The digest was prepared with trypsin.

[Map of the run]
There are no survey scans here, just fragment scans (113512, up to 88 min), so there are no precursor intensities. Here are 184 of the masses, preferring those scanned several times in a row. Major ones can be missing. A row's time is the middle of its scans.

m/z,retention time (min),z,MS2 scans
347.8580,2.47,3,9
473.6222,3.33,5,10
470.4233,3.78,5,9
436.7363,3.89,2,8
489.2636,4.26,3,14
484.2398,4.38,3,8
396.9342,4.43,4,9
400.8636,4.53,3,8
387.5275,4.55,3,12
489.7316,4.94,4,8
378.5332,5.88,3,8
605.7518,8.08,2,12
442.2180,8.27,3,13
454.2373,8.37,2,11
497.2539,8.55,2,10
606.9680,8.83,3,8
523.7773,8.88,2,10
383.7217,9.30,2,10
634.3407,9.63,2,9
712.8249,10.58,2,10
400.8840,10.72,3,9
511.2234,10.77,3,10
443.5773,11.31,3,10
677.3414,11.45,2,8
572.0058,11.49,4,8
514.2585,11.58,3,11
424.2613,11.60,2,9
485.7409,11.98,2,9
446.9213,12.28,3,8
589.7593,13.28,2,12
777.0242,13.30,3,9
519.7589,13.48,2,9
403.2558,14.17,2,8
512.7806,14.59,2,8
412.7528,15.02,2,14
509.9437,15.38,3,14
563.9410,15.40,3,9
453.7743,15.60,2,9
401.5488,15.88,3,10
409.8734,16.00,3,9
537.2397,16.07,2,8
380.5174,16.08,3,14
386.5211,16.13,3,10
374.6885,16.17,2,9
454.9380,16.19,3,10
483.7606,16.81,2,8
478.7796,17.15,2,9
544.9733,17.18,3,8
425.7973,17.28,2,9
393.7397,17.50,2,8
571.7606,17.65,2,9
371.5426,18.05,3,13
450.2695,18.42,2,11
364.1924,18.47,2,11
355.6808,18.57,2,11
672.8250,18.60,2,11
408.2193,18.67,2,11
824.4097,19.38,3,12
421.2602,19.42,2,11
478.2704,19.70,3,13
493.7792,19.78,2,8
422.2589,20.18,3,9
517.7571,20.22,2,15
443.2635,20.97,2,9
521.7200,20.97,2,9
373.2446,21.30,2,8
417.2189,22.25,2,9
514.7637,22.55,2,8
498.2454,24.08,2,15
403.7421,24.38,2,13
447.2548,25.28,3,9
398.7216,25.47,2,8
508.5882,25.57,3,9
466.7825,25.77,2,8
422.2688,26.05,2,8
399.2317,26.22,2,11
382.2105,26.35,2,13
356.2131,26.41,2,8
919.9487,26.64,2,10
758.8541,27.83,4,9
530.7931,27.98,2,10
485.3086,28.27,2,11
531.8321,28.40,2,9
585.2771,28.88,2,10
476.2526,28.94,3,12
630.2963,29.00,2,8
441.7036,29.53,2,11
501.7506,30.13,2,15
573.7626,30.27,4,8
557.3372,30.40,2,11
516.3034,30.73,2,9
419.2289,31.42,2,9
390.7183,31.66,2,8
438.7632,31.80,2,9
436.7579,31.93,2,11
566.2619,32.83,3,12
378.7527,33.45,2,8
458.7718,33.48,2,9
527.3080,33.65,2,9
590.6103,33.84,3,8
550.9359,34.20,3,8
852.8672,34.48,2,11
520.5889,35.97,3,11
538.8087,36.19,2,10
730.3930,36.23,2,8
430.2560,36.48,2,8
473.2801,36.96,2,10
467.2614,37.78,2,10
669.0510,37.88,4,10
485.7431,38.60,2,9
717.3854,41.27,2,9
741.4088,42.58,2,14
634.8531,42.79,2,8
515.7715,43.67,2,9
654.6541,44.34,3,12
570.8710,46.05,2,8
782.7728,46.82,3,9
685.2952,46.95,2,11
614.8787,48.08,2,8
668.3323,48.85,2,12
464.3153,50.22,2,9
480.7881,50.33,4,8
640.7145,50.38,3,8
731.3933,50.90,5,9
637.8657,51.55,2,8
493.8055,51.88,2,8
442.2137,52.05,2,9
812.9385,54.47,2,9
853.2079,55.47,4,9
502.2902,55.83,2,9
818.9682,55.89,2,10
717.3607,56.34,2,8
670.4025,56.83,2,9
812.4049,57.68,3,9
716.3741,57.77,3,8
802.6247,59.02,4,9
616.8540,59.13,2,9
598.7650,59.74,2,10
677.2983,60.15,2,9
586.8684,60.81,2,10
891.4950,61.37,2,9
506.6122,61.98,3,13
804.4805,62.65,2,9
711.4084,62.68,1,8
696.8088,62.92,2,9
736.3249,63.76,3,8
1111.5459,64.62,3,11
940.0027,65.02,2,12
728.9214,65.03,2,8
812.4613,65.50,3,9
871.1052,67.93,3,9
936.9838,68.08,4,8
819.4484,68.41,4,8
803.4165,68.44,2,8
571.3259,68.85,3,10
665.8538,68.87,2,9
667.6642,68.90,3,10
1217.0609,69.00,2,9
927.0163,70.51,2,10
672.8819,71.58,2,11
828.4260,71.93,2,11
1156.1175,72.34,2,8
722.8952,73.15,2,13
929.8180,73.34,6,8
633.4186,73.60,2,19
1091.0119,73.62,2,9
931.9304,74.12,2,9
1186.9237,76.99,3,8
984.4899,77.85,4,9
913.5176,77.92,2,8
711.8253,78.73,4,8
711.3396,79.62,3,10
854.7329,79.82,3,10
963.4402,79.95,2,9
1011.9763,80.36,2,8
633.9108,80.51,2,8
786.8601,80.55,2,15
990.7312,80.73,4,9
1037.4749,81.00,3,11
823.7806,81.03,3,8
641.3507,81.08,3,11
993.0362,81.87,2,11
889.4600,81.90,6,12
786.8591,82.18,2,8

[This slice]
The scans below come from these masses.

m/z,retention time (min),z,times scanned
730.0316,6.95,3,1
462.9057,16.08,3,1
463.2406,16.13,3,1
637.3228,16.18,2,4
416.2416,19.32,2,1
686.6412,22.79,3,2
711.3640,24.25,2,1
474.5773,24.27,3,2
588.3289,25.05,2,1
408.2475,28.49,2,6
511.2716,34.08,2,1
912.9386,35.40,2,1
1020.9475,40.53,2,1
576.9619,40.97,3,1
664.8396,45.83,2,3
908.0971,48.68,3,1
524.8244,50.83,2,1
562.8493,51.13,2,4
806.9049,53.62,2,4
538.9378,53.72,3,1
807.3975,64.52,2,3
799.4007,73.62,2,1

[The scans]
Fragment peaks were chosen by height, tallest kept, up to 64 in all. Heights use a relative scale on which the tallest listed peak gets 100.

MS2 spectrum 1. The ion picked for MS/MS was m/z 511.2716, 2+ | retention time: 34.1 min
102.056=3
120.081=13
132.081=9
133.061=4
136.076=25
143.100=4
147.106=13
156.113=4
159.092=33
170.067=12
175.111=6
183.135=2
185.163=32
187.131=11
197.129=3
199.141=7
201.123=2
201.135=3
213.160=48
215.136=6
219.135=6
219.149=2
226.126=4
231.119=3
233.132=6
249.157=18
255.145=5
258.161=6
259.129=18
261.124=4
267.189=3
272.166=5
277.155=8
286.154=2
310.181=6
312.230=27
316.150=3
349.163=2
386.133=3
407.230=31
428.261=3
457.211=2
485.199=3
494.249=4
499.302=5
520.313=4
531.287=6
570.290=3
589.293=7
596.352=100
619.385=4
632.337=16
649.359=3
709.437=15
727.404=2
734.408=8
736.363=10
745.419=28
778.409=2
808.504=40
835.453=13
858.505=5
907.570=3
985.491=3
ID: WTDVLPYK
Reliability: 0.90
Identified fragments: imm(Y) (136.08) | imm(W) (159.09) | y(2)+ (310.18) | y(3)+ (407.23) | y(4)+ (520.31) | y(5)+ (619.39) | y(6)+ (734.41) | y(7)+ (835.45)

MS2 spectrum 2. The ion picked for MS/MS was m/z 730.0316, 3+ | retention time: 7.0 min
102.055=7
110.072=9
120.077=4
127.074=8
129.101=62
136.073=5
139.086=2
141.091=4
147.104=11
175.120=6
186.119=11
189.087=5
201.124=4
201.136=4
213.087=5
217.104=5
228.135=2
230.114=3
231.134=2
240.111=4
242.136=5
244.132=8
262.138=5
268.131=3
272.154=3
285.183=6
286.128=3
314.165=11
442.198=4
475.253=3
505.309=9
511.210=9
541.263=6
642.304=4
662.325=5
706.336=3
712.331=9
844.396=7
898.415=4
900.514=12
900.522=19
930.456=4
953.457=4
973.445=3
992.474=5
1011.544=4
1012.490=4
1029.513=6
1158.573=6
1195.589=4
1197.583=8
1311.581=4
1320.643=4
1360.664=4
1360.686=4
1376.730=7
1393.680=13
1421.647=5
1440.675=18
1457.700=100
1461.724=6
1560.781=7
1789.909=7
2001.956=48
ID: GKPDTQVTSDEEPSKLNVDK with an M+1 precursor
Reliability: 0.90
Identified fragments: imm(E) (102.06) | y(2)-H2O+ (244.13) | y(2)+ (262.14) | y(4)+ (475.25) | y(8)+ (900.51) | y(18)-H2O++ (992.47) | y(9)-H2O+ (1011.54) | b(19)-NH3++ (1012.49) | y(12)+ (1360.66) | y(13)+ (1461.72) | y(14)+ (1560.78) | y(16)+ (1789.91) | y(18)+ (2001.96)

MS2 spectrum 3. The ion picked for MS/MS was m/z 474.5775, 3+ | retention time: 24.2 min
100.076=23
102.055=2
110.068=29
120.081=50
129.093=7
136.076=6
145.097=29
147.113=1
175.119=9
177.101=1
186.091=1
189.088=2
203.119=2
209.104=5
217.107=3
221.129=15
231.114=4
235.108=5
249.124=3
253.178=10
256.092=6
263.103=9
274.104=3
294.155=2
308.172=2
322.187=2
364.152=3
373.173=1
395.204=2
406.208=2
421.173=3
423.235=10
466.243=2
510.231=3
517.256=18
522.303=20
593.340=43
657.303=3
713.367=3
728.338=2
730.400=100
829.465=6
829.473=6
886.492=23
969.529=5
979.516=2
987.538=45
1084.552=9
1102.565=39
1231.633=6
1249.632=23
ID: ATFDTGVHAVTFR
Reliability: 0.99
Identified fragments: imm(F) (120.08) | a(2)+ (145.10) | y(1)+ (175.12) | y(3)-H2O++ (203.12) | int. HA (209.10) | int. TF-CO (221.13) | int. TF-H2O (231.11) | int. FD-CO (235.11) | int. TF (249.12) | int. DTG-H2O (256.09) | int. FD (263.10) | int. DTG (274.10) | int. GVH (294.16) | int. VHA (308.17) | y(2)+ (322.19) | int. TFD (364.15) | int. DTGV (373.17) | int. TGVH (395.20) | y(3)-NH3+ (406.21) | int. FDTG (421.17) | y(3)+ (423.24) | y(4)+ (522.30) | y(5)+ (593.34) | y(6)-NH3+ (713.37) | y(6)+ (730.40) | y(7)+ (829.47) | y(8)+ (886.49) | y(9)-H2O+ (969.53) | y(9)+ (987.54) | y(10)-H2O+ (1084.55) | y(10)+ (1102.57) | y(11)-H2O+ (1231.63) | y(11)+ (1249.63)

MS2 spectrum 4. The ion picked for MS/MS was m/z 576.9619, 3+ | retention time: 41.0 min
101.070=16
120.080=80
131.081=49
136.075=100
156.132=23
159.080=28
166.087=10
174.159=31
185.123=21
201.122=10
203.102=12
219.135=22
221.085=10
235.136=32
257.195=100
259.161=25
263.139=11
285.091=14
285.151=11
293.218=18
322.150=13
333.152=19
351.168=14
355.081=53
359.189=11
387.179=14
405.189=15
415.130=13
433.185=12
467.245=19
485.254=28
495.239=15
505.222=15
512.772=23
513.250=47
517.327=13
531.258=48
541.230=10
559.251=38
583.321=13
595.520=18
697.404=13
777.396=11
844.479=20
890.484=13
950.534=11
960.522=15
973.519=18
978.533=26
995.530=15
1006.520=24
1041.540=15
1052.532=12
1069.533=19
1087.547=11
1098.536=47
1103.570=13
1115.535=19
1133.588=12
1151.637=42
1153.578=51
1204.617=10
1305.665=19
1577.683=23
ID: no peptide assigned

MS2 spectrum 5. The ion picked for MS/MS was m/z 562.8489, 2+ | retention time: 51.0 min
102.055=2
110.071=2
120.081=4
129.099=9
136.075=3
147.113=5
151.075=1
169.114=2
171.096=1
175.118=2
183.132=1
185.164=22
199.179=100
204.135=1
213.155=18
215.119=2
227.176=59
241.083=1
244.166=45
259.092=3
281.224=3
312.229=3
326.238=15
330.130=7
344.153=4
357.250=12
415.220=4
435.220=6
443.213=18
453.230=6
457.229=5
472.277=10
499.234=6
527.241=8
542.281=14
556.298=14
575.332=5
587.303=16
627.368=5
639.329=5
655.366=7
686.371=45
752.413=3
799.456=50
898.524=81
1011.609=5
ID: LIVLVDDLPK
Reliability: 0.99
Identified fragments: y(1)+ (147.11) | a(2)+ (199.18) | b(2)+ (227.18) | y(2)+ (244.17) | int. VLV (312.23) | int. VDD (330.13) | y(3)+ (357.25) | int. LVDD (443.21) | y(4)+ (472.28) | y(5)+ (587.30) | y(6)+ (686.37) | y(7)+ (799.46) | y(8)+ (898.52) | y(9)+ (1011.61)

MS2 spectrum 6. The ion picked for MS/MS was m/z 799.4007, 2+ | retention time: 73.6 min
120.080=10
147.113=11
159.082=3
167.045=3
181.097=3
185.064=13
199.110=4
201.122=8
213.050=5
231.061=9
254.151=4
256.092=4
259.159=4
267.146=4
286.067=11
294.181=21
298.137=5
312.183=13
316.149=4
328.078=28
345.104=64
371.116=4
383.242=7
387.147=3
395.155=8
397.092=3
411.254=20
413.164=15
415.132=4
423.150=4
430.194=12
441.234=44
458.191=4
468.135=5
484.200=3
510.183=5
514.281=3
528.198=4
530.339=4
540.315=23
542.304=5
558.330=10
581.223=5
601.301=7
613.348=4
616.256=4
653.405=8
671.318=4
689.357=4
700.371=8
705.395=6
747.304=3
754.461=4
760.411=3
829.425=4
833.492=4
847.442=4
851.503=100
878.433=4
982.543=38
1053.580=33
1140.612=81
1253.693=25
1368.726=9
ID: NN(+0.98)DISAMPTLVFFK
Reliability: 0.75
Could also be: N(+0.98)NDISAMPTLVFFK 0.25
Identified fragments, assuming the first: imm(F) (120.08) | y(1)+ (147.11) | int. PT-H2O (181.10) | int. PT (199.11) | int. IS (201.12) | b(2)-NH3+ (213.05) | int. N(+0.98)D (231.06) | y(2)+ (294.18) | int. DIS (316.15) | b(3)-NH3+ (328.08) | b(3)+ (345.10) | a(4)+ (430.19) | b(4)+ (458.19) | b(5)-NH3+ (528.20) | y(4)+ (540.32) | int. PTLVF (558.33) | b(6)+ (616.26) | y(5)+ (653.41) | int. PTLVFF (705.40) | b(7)+ (747.30) | y(7)-H2O+ (833.49) | y(7)+ (851.50) | y(8)+ (982.54) | y(9)+ (1053.58) | y(10)+ (1140.61) | y(11)+ (1253.69) | y(12)+ (1368.73)

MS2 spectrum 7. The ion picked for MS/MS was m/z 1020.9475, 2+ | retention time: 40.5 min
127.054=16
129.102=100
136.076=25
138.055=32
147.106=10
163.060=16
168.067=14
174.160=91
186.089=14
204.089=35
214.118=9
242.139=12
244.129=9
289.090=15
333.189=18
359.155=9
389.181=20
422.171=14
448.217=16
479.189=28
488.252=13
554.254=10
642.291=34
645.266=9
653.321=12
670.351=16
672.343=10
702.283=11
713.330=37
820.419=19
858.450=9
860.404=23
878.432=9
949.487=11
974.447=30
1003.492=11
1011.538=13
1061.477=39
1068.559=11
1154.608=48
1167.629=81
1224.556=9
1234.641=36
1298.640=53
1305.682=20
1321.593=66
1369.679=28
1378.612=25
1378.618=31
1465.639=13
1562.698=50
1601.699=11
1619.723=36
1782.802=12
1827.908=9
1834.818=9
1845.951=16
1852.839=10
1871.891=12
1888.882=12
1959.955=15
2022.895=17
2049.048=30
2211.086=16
ID: (-17.03)-QFYGPSGPYSNFAGHDASR
Reliability: 0.99
Identified fragments: imm(Y) (136.08) | y(3)+ (333.19) | b(3)+ (422.17) | y(4)+ (448.22) | b(4)+ (479.19) | y(6)+ (642.29) | b(6)-H2O+ (645.27) | b(7)-H2O+ (702.28) | y(7)+ (713.33) | y(8)+ (860.40) | y(9)+ (974.45) | y(10)+ (1061.48) | y(11)+ (1224.56) | y(12)+ (1321.59) | y(13)+ (1378.61) | y(14)+ (1465.64) | y(15)+ (1562.70) | y(16)-H2O+ (1601.70) | y(16)+ (1619.72) | y(17)+ (1782.80)

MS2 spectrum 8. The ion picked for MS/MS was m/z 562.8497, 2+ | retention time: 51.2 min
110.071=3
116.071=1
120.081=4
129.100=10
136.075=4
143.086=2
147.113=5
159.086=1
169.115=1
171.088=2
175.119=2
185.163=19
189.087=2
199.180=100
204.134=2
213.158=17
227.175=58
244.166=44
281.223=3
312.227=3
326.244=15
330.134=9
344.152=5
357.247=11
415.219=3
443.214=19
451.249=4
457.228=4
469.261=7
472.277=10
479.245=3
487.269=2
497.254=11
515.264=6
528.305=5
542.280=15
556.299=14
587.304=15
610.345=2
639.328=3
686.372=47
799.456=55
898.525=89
The same precursor as scan 5 and at about the same time. Shared peaks include scan 5's y(1)+, y(2)+, y(3)+, y(4)+, y(5)+, y(6)+, y(7)+ and y(8)+.
ID: LIVLVDDLPK
Reliability: 0.99
Identified fragments: y(1)+ (147.11) | int. IV-CO (185.16) | a(2)+ (199.18) | int. IV (213.16) | b(2)+ (227.18) | y(2)+ (244.17) | int. VLV (312.23) | b(3)+ (326.24) | y(3)+ (357.25) | int. LVDD (443.21) | y(4)+ (472.28) | y(5)+ (587.30) | y(6)+ (686.37) | y(7)+ (799.46) | y(8)+ (898.53)

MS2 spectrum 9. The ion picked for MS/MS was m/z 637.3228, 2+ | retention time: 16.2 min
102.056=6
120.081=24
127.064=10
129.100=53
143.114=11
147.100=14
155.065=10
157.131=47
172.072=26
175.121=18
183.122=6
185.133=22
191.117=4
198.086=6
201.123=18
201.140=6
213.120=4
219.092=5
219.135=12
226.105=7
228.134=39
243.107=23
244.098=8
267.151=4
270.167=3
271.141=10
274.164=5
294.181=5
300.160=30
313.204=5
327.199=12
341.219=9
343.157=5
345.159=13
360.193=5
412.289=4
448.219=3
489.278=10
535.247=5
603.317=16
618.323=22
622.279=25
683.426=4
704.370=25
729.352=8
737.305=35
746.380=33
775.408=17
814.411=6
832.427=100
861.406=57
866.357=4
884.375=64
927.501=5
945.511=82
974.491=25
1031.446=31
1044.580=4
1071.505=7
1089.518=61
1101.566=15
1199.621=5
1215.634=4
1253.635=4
ID: ALDLDQENTVR
Reliability: 0.99
Identified fragments: imm(E) (102.06) | y(1)+ (175.12) | y(4)+ (489.28) | y(5)+ (618.32) | y(6)-NH3+ (729.35) | y(6)+ (746.38) | y(7)+ (861.41) | y(8)+ (974.49) | y(9)-H2O+ (1071.51) | y(9)+ (1089.52)
Likely interfering peptide: VAGVLGATGSVGQR, 2+, precursor 636.36. Ions: b(3)+ (228.13) | y(6)+ (603.32) | y(7)+ (704.37) | y(8)+ (775.41) | y(9)+ (832.43) | y(10)+ (945.51) | y(11)+ (1044.58)

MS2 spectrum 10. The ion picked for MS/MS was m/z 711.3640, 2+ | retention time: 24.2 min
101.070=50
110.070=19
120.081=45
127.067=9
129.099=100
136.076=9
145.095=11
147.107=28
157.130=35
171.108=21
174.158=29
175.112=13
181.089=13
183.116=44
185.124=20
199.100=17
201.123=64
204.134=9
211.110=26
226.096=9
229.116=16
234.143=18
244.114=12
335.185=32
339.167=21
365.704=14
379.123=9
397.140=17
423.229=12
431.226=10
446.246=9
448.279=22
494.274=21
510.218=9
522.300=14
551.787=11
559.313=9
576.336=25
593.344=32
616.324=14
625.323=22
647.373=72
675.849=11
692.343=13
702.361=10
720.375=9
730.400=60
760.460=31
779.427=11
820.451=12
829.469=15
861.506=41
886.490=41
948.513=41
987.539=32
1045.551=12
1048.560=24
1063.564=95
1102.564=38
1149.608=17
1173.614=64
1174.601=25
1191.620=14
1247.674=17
The same neutral mass as scan 3, in a different charge state and at about the same time. Shared peaks include that scan's y(4)+, y(5)+, y(6)+, y(7)+, y(8)+, y(9)+ and y(10)+.
ID: ATFDTGVHAVTFR
Reliability: 0.99
Identified fragments: imm(H) (110.07) | imm(F) (120.08) | a(2)+ (145.10) | y(6)++ (365.70) | y(9)++ (494.27) | y(4)+ (522.30) | y(10)++ (551.79) | y(5)+ (593.34) | y(11)++ (625.32) | y(12)++ (675.85) | parent-H2O++ (702.36) | y(6)+ (730.40) | y(7)+ (829.47) | y(8)+ (886.49) | y(9)+ (987.54) | y(10)+ (1102.56)

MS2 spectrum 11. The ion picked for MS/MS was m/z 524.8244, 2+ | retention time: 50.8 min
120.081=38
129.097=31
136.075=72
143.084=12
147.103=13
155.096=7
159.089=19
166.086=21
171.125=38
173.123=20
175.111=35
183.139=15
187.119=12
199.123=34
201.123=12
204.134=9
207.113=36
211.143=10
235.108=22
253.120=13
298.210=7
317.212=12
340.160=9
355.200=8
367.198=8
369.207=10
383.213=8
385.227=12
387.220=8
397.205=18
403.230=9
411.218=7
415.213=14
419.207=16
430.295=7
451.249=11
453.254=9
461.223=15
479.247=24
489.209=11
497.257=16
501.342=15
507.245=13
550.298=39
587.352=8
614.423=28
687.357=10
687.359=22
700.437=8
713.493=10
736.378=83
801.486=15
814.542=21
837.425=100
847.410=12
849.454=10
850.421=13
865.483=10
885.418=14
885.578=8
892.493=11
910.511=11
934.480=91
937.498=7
ID: YATVIALLGK
Reliability: 0.99
Identified fragments: imm(Y) (136.08) | y(2)+ (204.13) | a(2)+ (207.11) | b(2)+ (235.11) | y(4)+ (430.30) | y(5)+ (501.34) | y(6)+ (614.42) | y(7)+ (713.49) | y(8)+ (814.54) | y(9)+ (885.58)

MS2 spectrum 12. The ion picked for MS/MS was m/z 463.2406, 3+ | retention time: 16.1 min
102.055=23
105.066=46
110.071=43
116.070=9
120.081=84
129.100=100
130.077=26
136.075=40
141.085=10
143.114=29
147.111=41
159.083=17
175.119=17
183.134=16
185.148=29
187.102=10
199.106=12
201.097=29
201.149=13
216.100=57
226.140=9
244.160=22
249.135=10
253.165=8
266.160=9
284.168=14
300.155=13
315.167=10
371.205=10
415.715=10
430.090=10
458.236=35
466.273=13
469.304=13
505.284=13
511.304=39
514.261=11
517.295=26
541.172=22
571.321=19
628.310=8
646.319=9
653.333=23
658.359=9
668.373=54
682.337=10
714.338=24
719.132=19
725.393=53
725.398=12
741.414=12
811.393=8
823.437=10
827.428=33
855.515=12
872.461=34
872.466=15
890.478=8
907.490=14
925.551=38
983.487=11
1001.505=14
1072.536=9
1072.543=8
ID: SQVAEFGPLSSHK with an M+1 precursor
Reliability: 0.99
Identified fragments: imm(E) (102.06) | imm(H) (110.07) | imm(F) (120.08) | y(1)+ (147.11) | b(2)+ (216.10) | y(2)-H2O+ (266.16) | y(2)+ (284.17) | int. VAE (300.16) | b(3)+ (315.17) | y(3)+ (371.21) | y(4)+ (458.24) | y(5)+ (571.32) | y(6)+ (668.37) | y(7)+ (725.39) | y(8)+ (872.46) | y(9)-H2O+ (983.49) | y(9)+ (1001.51) | y(10)+ (1072.54)

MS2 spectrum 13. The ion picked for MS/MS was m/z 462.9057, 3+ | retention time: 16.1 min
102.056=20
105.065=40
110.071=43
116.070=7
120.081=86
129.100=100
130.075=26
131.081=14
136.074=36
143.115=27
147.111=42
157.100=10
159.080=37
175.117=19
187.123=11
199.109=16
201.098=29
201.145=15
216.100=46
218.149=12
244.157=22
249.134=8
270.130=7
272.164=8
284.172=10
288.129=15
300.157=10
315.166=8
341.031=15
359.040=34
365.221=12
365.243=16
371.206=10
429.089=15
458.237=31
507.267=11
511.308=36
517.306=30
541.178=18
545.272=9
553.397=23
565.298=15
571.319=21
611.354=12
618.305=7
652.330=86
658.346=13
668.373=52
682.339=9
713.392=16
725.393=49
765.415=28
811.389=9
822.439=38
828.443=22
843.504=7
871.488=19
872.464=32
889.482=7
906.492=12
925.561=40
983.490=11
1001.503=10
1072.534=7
ID: SQVAEFGPLSSHK
Reliability: 0.99
Identified fragments: imm(E) (102.06) | imm(H) (110.07) | imm(F) (120.08) | y(1)+ (147.11) | b(2)+ (216.10) | y(2)+ (284.17) | int. VAE (300.16) | b(3)+ (315.17) | y(3)+ (371.21) | y(4)+ (458.24) | y(5)+ (571.32) | y(6)+ (668.37) | y(7)+ (725.39) | y(8)+ (872.46) | y(9)-H2O+ (983.49) | y(9)+ (1001.50) | y(10)+ (1072.53)
Likely interfering peptide: TGLSEAFAK, 2+, precursor 462.24. Ions: y(2)+ (218.15) | y(3)+ (365.22) | y(5)+ (565.30) | y(6)+ (652.33) | y(7)+ (765.42) | y(8)+ (822.44)

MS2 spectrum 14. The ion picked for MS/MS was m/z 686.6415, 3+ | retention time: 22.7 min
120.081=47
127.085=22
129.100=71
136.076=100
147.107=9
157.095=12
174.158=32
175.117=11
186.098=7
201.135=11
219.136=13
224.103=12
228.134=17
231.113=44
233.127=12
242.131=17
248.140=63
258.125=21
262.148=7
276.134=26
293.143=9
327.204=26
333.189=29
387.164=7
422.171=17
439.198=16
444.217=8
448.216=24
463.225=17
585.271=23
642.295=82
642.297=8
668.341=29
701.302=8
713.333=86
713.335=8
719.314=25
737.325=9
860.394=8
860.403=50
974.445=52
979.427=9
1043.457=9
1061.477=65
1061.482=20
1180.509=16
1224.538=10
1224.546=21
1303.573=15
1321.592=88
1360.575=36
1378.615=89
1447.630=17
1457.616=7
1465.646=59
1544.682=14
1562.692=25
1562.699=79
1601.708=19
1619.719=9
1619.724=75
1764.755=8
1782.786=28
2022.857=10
Relative to scan 7, the neutral mass is about 17.02 Da heavier. Recurring here: that scan's y(10)+, y(11)+, y(12)+, y(13)+, y(14)+, y(15)+, y(16)+ and y(17)+. Shifted by that mass: scan 7's b(3)+ to 439.20.
ID: QFYGPSGPYSNFAGHDASR
Reliability: 0.99
Identified fragments: imm(F) (120.08) | imm(Y) (136.08) | y(1)+ (175.12) | a(2)+ (248.14) | b(2)-H2O+ (258.13) | y(2)+ (262.15) | b(2)+ (276.13) | y(5)++ (293.14) | y(3)+ (333.19) | b(3)-NH3+ (422.17) | b(3)+ (439.20) | y(4)+ (448.22) | y(5)+ (585.27) | y(6)+ (642.30) | y(7)+ (713.33) | b(7)-H2O+ (719.31) | b(7)+ (737.33) | y(8)+ (860.40) | y(9)+ (974.45) | b(9)-H2O+ (979.43) | y(10)-H2O+ (1043.46) | y(10)+ (1061.48) | b(11)-H2O+ (1180.51) | y(11)+ (1224.54) | y(12)-H2O+ (1303.57) | y(12)+ (1321.59) | y(13)+ (1378.62) | y(14)-H2O+ (1447.63) | y(14)+ (1465.65) | y(15)-H2O+ (1544.68) | y(15)+ (1562.70) | y(16)-H2O+ (1601.71) | y(16)+ (1619.72) | y(17)+ (1782.79)

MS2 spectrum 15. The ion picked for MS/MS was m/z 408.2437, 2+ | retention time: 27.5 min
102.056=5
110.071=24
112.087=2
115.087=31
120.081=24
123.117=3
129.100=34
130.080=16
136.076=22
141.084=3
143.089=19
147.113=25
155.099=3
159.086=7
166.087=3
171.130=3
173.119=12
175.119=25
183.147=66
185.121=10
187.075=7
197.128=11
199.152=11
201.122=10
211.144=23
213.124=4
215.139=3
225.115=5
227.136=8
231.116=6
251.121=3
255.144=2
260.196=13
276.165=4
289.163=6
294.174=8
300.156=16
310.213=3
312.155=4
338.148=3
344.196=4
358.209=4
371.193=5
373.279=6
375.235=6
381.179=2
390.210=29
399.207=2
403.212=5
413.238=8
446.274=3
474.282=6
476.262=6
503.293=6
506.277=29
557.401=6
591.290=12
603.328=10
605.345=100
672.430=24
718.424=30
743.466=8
ID: PIVMVTR
Reliability: 0.99
Identified fragments: imm(R-NH3) (112.09) | y(1)+ (175.12) | a(2)+ (183.15) | b(2)+ (211.14) | y(2)+ (276.17) | y(5)-H2O++ (294.17) | b(3)+ (310.21) | y(3)-NH3+ (358.21) | y(3)+ (375.24) | y(4)+ (506.28) | y(5)+ (605.35) | y(6)+ (718.42)

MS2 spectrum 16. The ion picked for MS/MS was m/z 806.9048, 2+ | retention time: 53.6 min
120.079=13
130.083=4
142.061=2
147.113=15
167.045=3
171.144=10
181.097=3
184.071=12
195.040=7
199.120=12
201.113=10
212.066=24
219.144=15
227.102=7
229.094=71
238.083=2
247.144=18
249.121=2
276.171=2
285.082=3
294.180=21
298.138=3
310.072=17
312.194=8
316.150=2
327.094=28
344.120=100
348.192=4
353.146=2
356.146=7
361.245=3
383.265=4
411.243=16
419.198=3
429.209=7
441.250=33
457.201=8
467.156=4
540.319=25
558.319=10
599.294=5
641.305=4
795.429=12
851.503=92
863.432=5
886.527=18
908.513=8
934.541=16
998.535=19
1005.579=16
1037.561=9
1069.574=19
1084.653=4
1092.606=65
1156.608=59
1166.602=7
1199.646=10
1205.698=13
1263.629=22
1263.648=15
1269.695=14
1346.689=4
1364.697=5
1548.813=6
ID: NNDISAM(+15.99)PTLVFFK
Reliability: 0.99
Identified fragments: imm(F) (120.08) | y(1)+ (147.11) | b(2)-NH3+ (212.07) | b(2)+ (229.09) | y(2)-H2O+ (276.17) | y(2)+ (294.18) | int. DIS-H2O (298.14) | int. PTL (312.19) | int. DIS (316.15) | b(3)-NH3+ (327.09) | b(3)+ (344.12) | int. ISAM(+15.99) (419.20) | a(4)+ (429.21) | y(3)+ (441.25) | b(4)+ (457.20) | y(4)+ (540.32) | y(7)+ (851.50) | y(8)-CH4SO+ (934.54) | y(8)+ (998.54) | y(9)-CH4SO+ (1005.58) | y(9)+ (1069.57) | y(10)-CH4SO+ (1092.61) | y(10)+ (1156.61) | y(11)-CH4SO+ (1205.70) | y(11)+ (1269.70)
Likely interfering peptide: VFTPEEISSM(+15.99)ILTK, 2+, precursor 805.92. Ions: b(2)+ (247.14) | b(3)+ (348.19) | y(3)+ (361.25) | y(7)+ (795.43) | y(8)+ (908.51) | y(9)+ (1037.56) | y(10)+ (1166.60) | y(11)+ (1263.65) | y(12)+ (1364.70)

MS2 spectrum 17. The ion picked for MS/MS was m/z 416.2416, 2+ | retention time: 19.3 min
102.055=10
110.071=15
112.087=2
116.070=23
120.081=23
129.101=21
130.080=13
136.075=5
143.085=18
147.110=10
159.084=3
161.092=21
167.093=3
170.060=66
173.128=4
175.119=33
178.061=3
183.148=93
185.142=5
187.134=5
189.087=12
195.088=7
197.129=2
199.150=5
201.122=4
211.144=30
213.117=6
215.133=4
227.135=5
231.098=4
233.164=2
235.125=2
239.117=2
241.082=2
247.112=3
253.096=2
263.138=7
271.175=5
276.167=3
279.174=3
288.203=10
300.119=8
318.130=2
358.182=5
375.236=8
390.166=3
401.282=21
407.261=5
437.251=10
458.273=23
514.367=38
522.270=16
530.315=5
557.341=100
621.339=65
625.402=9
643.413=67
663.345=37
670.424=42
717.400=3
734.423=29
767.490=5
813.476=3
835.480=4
Against scan 15, the neutral mass is about 16.00 Da heavier. The peaks in common include scan 15's b(2)+, y(1)+, y(2)+ and y(3)+. Shifted by that mass: that scan's y(4)+ to 522.27, y(5)+ to 621.34, y(6)+ to 734.42.
ID: PIVM(+15.99)VTR
Reliability: 0.99
Identified fragments: imm(R-NH3) (112.09) | y(1)+ (175.12) | a(2)+ (183.15) | b(2)+ (211.14) | y(2)+ (276.17) | y(3)+ (375.24) | y(4)-CH4SO+ (458.27) | y(4)+ (522.27) | y(5)-CH4SO+ (557.34) | y(5)+ (621.34) | y(6)-CH4SO+ (670.42) | y(6)-NH3+ (717.40) | y(6)+ (734.42)

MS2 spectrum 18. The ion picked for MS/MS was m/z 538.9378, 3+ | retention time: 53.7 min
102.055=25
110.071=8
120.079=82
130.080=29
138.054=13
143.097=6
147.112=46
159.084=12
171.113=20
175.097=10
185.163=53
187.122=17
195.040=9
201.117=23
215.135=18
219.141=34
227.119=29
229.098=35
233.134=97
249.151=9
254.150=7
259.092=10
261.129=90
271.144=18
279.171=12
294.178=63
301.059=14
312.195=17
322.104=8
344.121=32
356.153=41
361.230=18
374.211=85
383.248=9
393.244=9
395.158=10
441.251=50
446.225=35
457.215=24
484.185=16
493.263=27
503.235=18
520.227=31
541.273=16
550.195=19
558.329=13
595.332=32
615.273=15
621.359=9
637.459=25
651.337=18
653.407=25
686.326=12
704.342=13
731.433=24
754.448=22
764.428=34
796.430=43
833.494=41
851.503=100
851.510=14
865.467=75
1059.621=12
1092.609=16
ID: NNDISAM(+15.99)PTLVFFK with an M+2 precursor
Reliability: 0.90
Identified fragments: imm(F) (120.08) | y(1)+ (147.11) | b(2)+ (229.10) | y(2)+ (294.18) | int. PTL (312.20) | b(3)+ (344.12) | y(3)+ (441.25) | int. PTLVF (558.33) | b(6)+ (615.27) | y(5)+ (653.41) | y(6)+ (754.45) | y(7)-H2O+ (833.49) | y(7)+ (851.50) | y(10)-CH4SO+ (1092.61)

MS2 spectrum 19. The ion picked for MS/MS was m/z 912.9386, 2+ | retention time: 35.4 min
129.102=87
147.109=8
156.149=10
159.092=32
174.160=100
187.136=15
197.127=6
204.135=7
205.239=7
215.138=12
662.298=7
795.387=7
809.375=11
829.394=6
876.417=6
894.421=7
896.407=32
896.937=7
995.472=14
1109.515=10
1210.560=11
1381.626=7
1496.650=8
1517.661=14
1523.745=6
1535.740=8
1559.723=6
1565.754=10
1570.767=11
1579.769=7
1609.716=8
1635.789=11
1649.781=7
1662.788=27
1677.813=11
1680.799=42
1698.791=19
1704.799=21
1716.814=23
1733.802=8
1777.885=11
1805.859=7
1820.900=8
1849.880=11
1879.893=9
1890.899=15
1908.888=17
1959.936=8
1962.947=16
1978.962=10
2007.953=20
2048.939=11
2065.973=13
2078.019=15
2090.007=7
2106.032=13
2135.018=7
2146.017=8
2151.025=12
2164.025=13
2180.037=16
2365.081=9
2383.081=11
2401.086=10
ID: ITIDGNTNVSFDEDVGK with an M+1 precursor
Reliability: 0.90
Identified fragments: y(1)-H2O+ (129.10) | b(2)-H2O+ (197.13) | y(2)+ (204.14) | b(2)+ (215.14) | y(6)+ (662.30) | y(7)+ (809.38) | b(8)+ (829.39) | y(8)+ (896.41) | y(9)+ (995.47) | y(10)+ (1109.52) | y(11)+ (1210.56) | y(13)+ (1381.63) | y(14)+ (1496.65) | y(15)+ (1609.72)

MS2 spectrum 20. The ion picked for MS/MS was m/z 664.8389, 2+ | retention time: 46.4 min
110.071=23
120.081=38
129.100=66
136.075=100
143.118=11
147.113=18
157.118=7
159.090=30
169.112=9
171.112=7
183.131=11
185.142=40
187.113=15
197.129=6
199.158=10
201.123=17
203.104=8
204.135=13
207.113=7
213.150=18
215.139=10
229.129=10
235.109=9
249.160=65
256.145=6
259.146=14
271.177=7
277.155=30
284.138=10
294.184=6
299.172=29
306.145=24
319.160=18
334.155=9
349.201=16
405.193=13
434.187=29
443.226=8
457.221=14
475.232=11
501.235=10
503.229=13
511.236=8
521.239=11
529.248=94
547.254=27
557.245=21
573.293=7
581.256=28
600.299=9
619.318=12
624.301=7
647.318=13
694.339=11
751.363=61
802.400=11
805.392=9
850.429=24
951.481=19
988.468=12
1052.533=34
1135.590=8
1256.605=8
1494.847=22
ID: YLTTVGLFDDGK
Reliability: 0.99
Identified fragments: imm(F) (120.08) | imm(Y) (136.08) | y(1)+ (147.11) | y(2)+ (204.14) | a(2)+ (249.16) | b(2)-H2O+ (259.15) | b(2)+ (277.16) | y(3)+ (319.16) | y(4)+ (434.19) | y(5)+ (581.26) | y(6)+ (694.34) | y(7)+ (751.36) | y(8)+ (850.43) | y(9)+ (951.48) | y(10)+ (1052.53)

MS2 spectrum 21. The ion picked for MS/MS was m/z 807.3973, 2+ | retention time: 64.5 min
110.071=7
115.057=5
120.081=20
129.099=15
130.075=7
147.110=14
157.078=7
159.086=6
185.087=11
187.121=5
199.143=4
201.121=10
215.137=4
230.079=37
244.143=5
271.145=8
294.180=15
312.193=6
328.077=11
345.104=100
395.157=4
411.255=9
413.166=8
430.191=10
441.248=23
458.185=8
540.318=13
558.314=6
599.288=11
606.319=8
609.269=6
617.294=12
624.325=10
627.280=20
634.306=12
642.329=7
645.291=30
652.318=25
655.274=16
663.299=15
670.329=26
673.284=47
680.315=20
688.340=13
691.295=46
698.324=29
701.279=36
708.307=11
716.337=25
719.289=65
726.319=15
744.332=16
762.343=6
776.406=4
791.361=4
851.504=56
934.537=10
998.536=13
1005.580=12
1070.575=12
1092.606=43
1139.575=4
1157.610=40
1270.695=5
Against scan 16, the neutral mass is about 0.98 Da heavier. Recurring here: that scan's y(1)+, y(2)+, y(3)+, y(4)+, y(7)+ and y(8)+. Shifted by that mass: that scan's b(2)+ to 230.08, b(3)+ to 345.10, b(4)+ to 458.19.
ID: NN(+0.98)DISAM(+15.99)PTLVFFK
Reliability: 0.60
Could also be: N(+0.98)NDISAM(+15.99)PTLVFFK 0.40
Identified fragments, assuming the first: imm(F) (120.08) | y(1)+ (147.11) | b(2)+ (230.08) | y(2)+ (294.18) | int. PTL (312.19) | b(3)-NH3+ (328.08) | b(3)+ (345.10) | a(4)+ (430.19) | y(3)+ (441.25) | b(4)+ (458.19) | y(4)+ (540.32) | y(7)+ (851.50) | y(8)-CH4SO+ (934.54) | y(8)+ (998.54) | y(9)-CH4SO+ (1005.58) | y(10)-CH4SO+ (1092.61) | y(10)-NH3+ (1139.58)

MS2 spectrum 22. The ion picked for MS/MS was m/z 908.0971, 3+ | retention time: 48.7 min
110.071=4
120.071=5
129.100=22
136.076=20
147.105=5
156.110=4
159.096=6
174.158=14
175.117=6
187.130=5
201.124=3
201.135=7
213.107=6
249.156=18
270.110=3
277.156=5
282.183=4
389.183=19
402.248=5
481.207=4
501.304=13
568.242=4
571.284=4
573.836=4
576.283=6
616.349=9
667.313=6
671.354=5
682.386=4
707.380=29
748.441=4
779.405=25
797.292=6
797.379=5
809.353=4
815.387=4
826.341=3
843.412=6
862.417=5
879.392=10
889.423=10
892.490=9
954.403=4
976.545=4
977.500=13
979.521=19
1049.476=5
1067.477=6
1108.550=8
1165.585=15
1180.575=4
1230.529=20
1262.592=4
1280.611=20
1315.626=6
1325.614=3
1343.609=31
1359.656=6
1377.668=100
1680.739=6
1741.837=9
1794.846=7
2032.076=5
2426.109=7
ID: YLQEELSHDDLPN(+0.98)GESLYDVVQR with an M+2 precursor
Reliability: 0.90
Identified fragments: imm(H) (110.07) | imm(Y) (136.08) | y(1)+ (175.12) | int. LS (201.12) | a(2)+ (249.16) | int. PN(+0.98)G (270.11) | b(2)+ (277.16) | y(3)+ (402.25) | int. HDDL (481.21) | y(5)+ (616.35) | y(6)+ (779.41) | y(7)+ (892.49) | y(8)+ (979.52) | y(9)+ (1108.55) | y(10)+ (1165.59) | b(10)+ (1230.53) | y(11)-H2O+ (1262.59) | y(11)+ (1280.61) | a(11)+ (1315.63) | b(11)-H2O+ (1325.61) | b(11)+ (1343.61) | y(12)-H2O+ (1359.66) | y(12)+ (1377.67) | y(21)-H2O+ (2426.11)

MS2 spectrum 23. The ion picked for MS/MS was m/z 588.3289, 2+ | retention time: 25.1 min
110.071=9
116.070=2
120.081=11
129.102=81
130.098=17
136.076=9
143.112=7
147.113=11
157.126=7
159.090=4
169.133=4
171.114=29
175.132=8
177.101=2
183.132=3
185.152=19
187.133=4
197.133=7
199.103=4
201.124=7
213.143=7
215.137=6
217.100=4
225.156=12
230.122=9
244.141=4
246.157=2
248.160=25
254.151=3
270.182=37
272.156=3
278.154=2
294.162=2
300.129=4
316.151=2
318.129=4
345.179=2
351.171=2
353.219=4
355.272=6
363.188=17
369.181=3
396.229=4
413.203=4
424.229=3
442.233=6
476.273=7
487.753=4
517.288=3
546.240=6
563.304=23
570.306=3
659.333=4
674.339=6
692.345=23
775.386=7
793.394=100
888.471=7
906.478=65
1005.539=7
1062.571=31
ID: LGVITESIDTK
Reliability: 0.99
Identified fragments: y(1)-H2O+ (129.10) | y(1)+ (147.11) | b(2)+ (171.11) | int. SI (201.12) | int. IT (215.14) | y(2)+ (248.16) | b(3)+ (270.18) | int. SID (316.15) | int. TES (318.13) | y(3)-H2O+ (345.18) | y(3)+ (363.19) | y(4)+ (476.27) | y(5)+ (563.30) | y(6)-H2O+ (674.34) | y(6)+ (692.35) | y(7)-H2O+ (775.39) | y(7)+ (793.39) | y(8)-H2O+ (888.47) | y(8)+ (906.48) | y(9)+ (1005.54) | y(10)+ (1062.57)

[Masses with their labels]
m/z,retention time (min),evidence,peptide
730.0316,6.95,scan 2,GKPDTQVTSDEEPSKLNVDK with an M+1 precursor
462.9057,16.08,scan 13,SQVAEFGPLSSHK
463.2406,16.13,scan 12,SQVAEFGPLSSHK with an M+1 precursor
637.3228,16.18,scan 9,ALDLDQENTVR
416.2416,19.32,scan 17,PIVM(+15.99)VTR
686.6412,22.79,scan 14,QFYGPSGPYSNFAGHDASR
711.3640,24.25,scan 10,ATFDTGVHAVTFR
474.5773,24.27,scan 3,ATFDTGVHAVTFR
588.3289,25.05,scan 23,LGVITESIDTK
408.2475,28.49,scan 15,PIVMVTR
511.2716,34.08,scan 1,WTDVLPYK
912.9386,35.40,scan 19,ITIDGNTNVSFDEDVGK with an M+1 precursor
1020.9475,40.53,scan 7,(-17.03)-QFYGPSGPYSNFAGHDASR
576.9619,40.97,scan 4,unknown
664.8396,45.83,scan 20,YLTTVGLFDDGK
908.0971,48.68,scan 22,YLQEELSHDDLPN(+0.98)GESLYDVVQR with an M+2 precursor
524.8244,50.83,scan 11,YATVIALLGK
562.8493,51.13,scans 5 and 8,LIVLVDDLPK
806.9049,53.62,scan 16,NNDISAM(+15.99)PTLVFFK
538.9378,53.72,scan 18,NNDISAM(+15.99)PTLVFFK with an M+2 precursor
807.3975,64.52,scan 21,NN(+0.98)DISAM(+15.99)PTLVFFK (site uncertain)
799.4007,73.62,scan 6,NN(+0.98)DISAMPTLVFFK (site uncertain)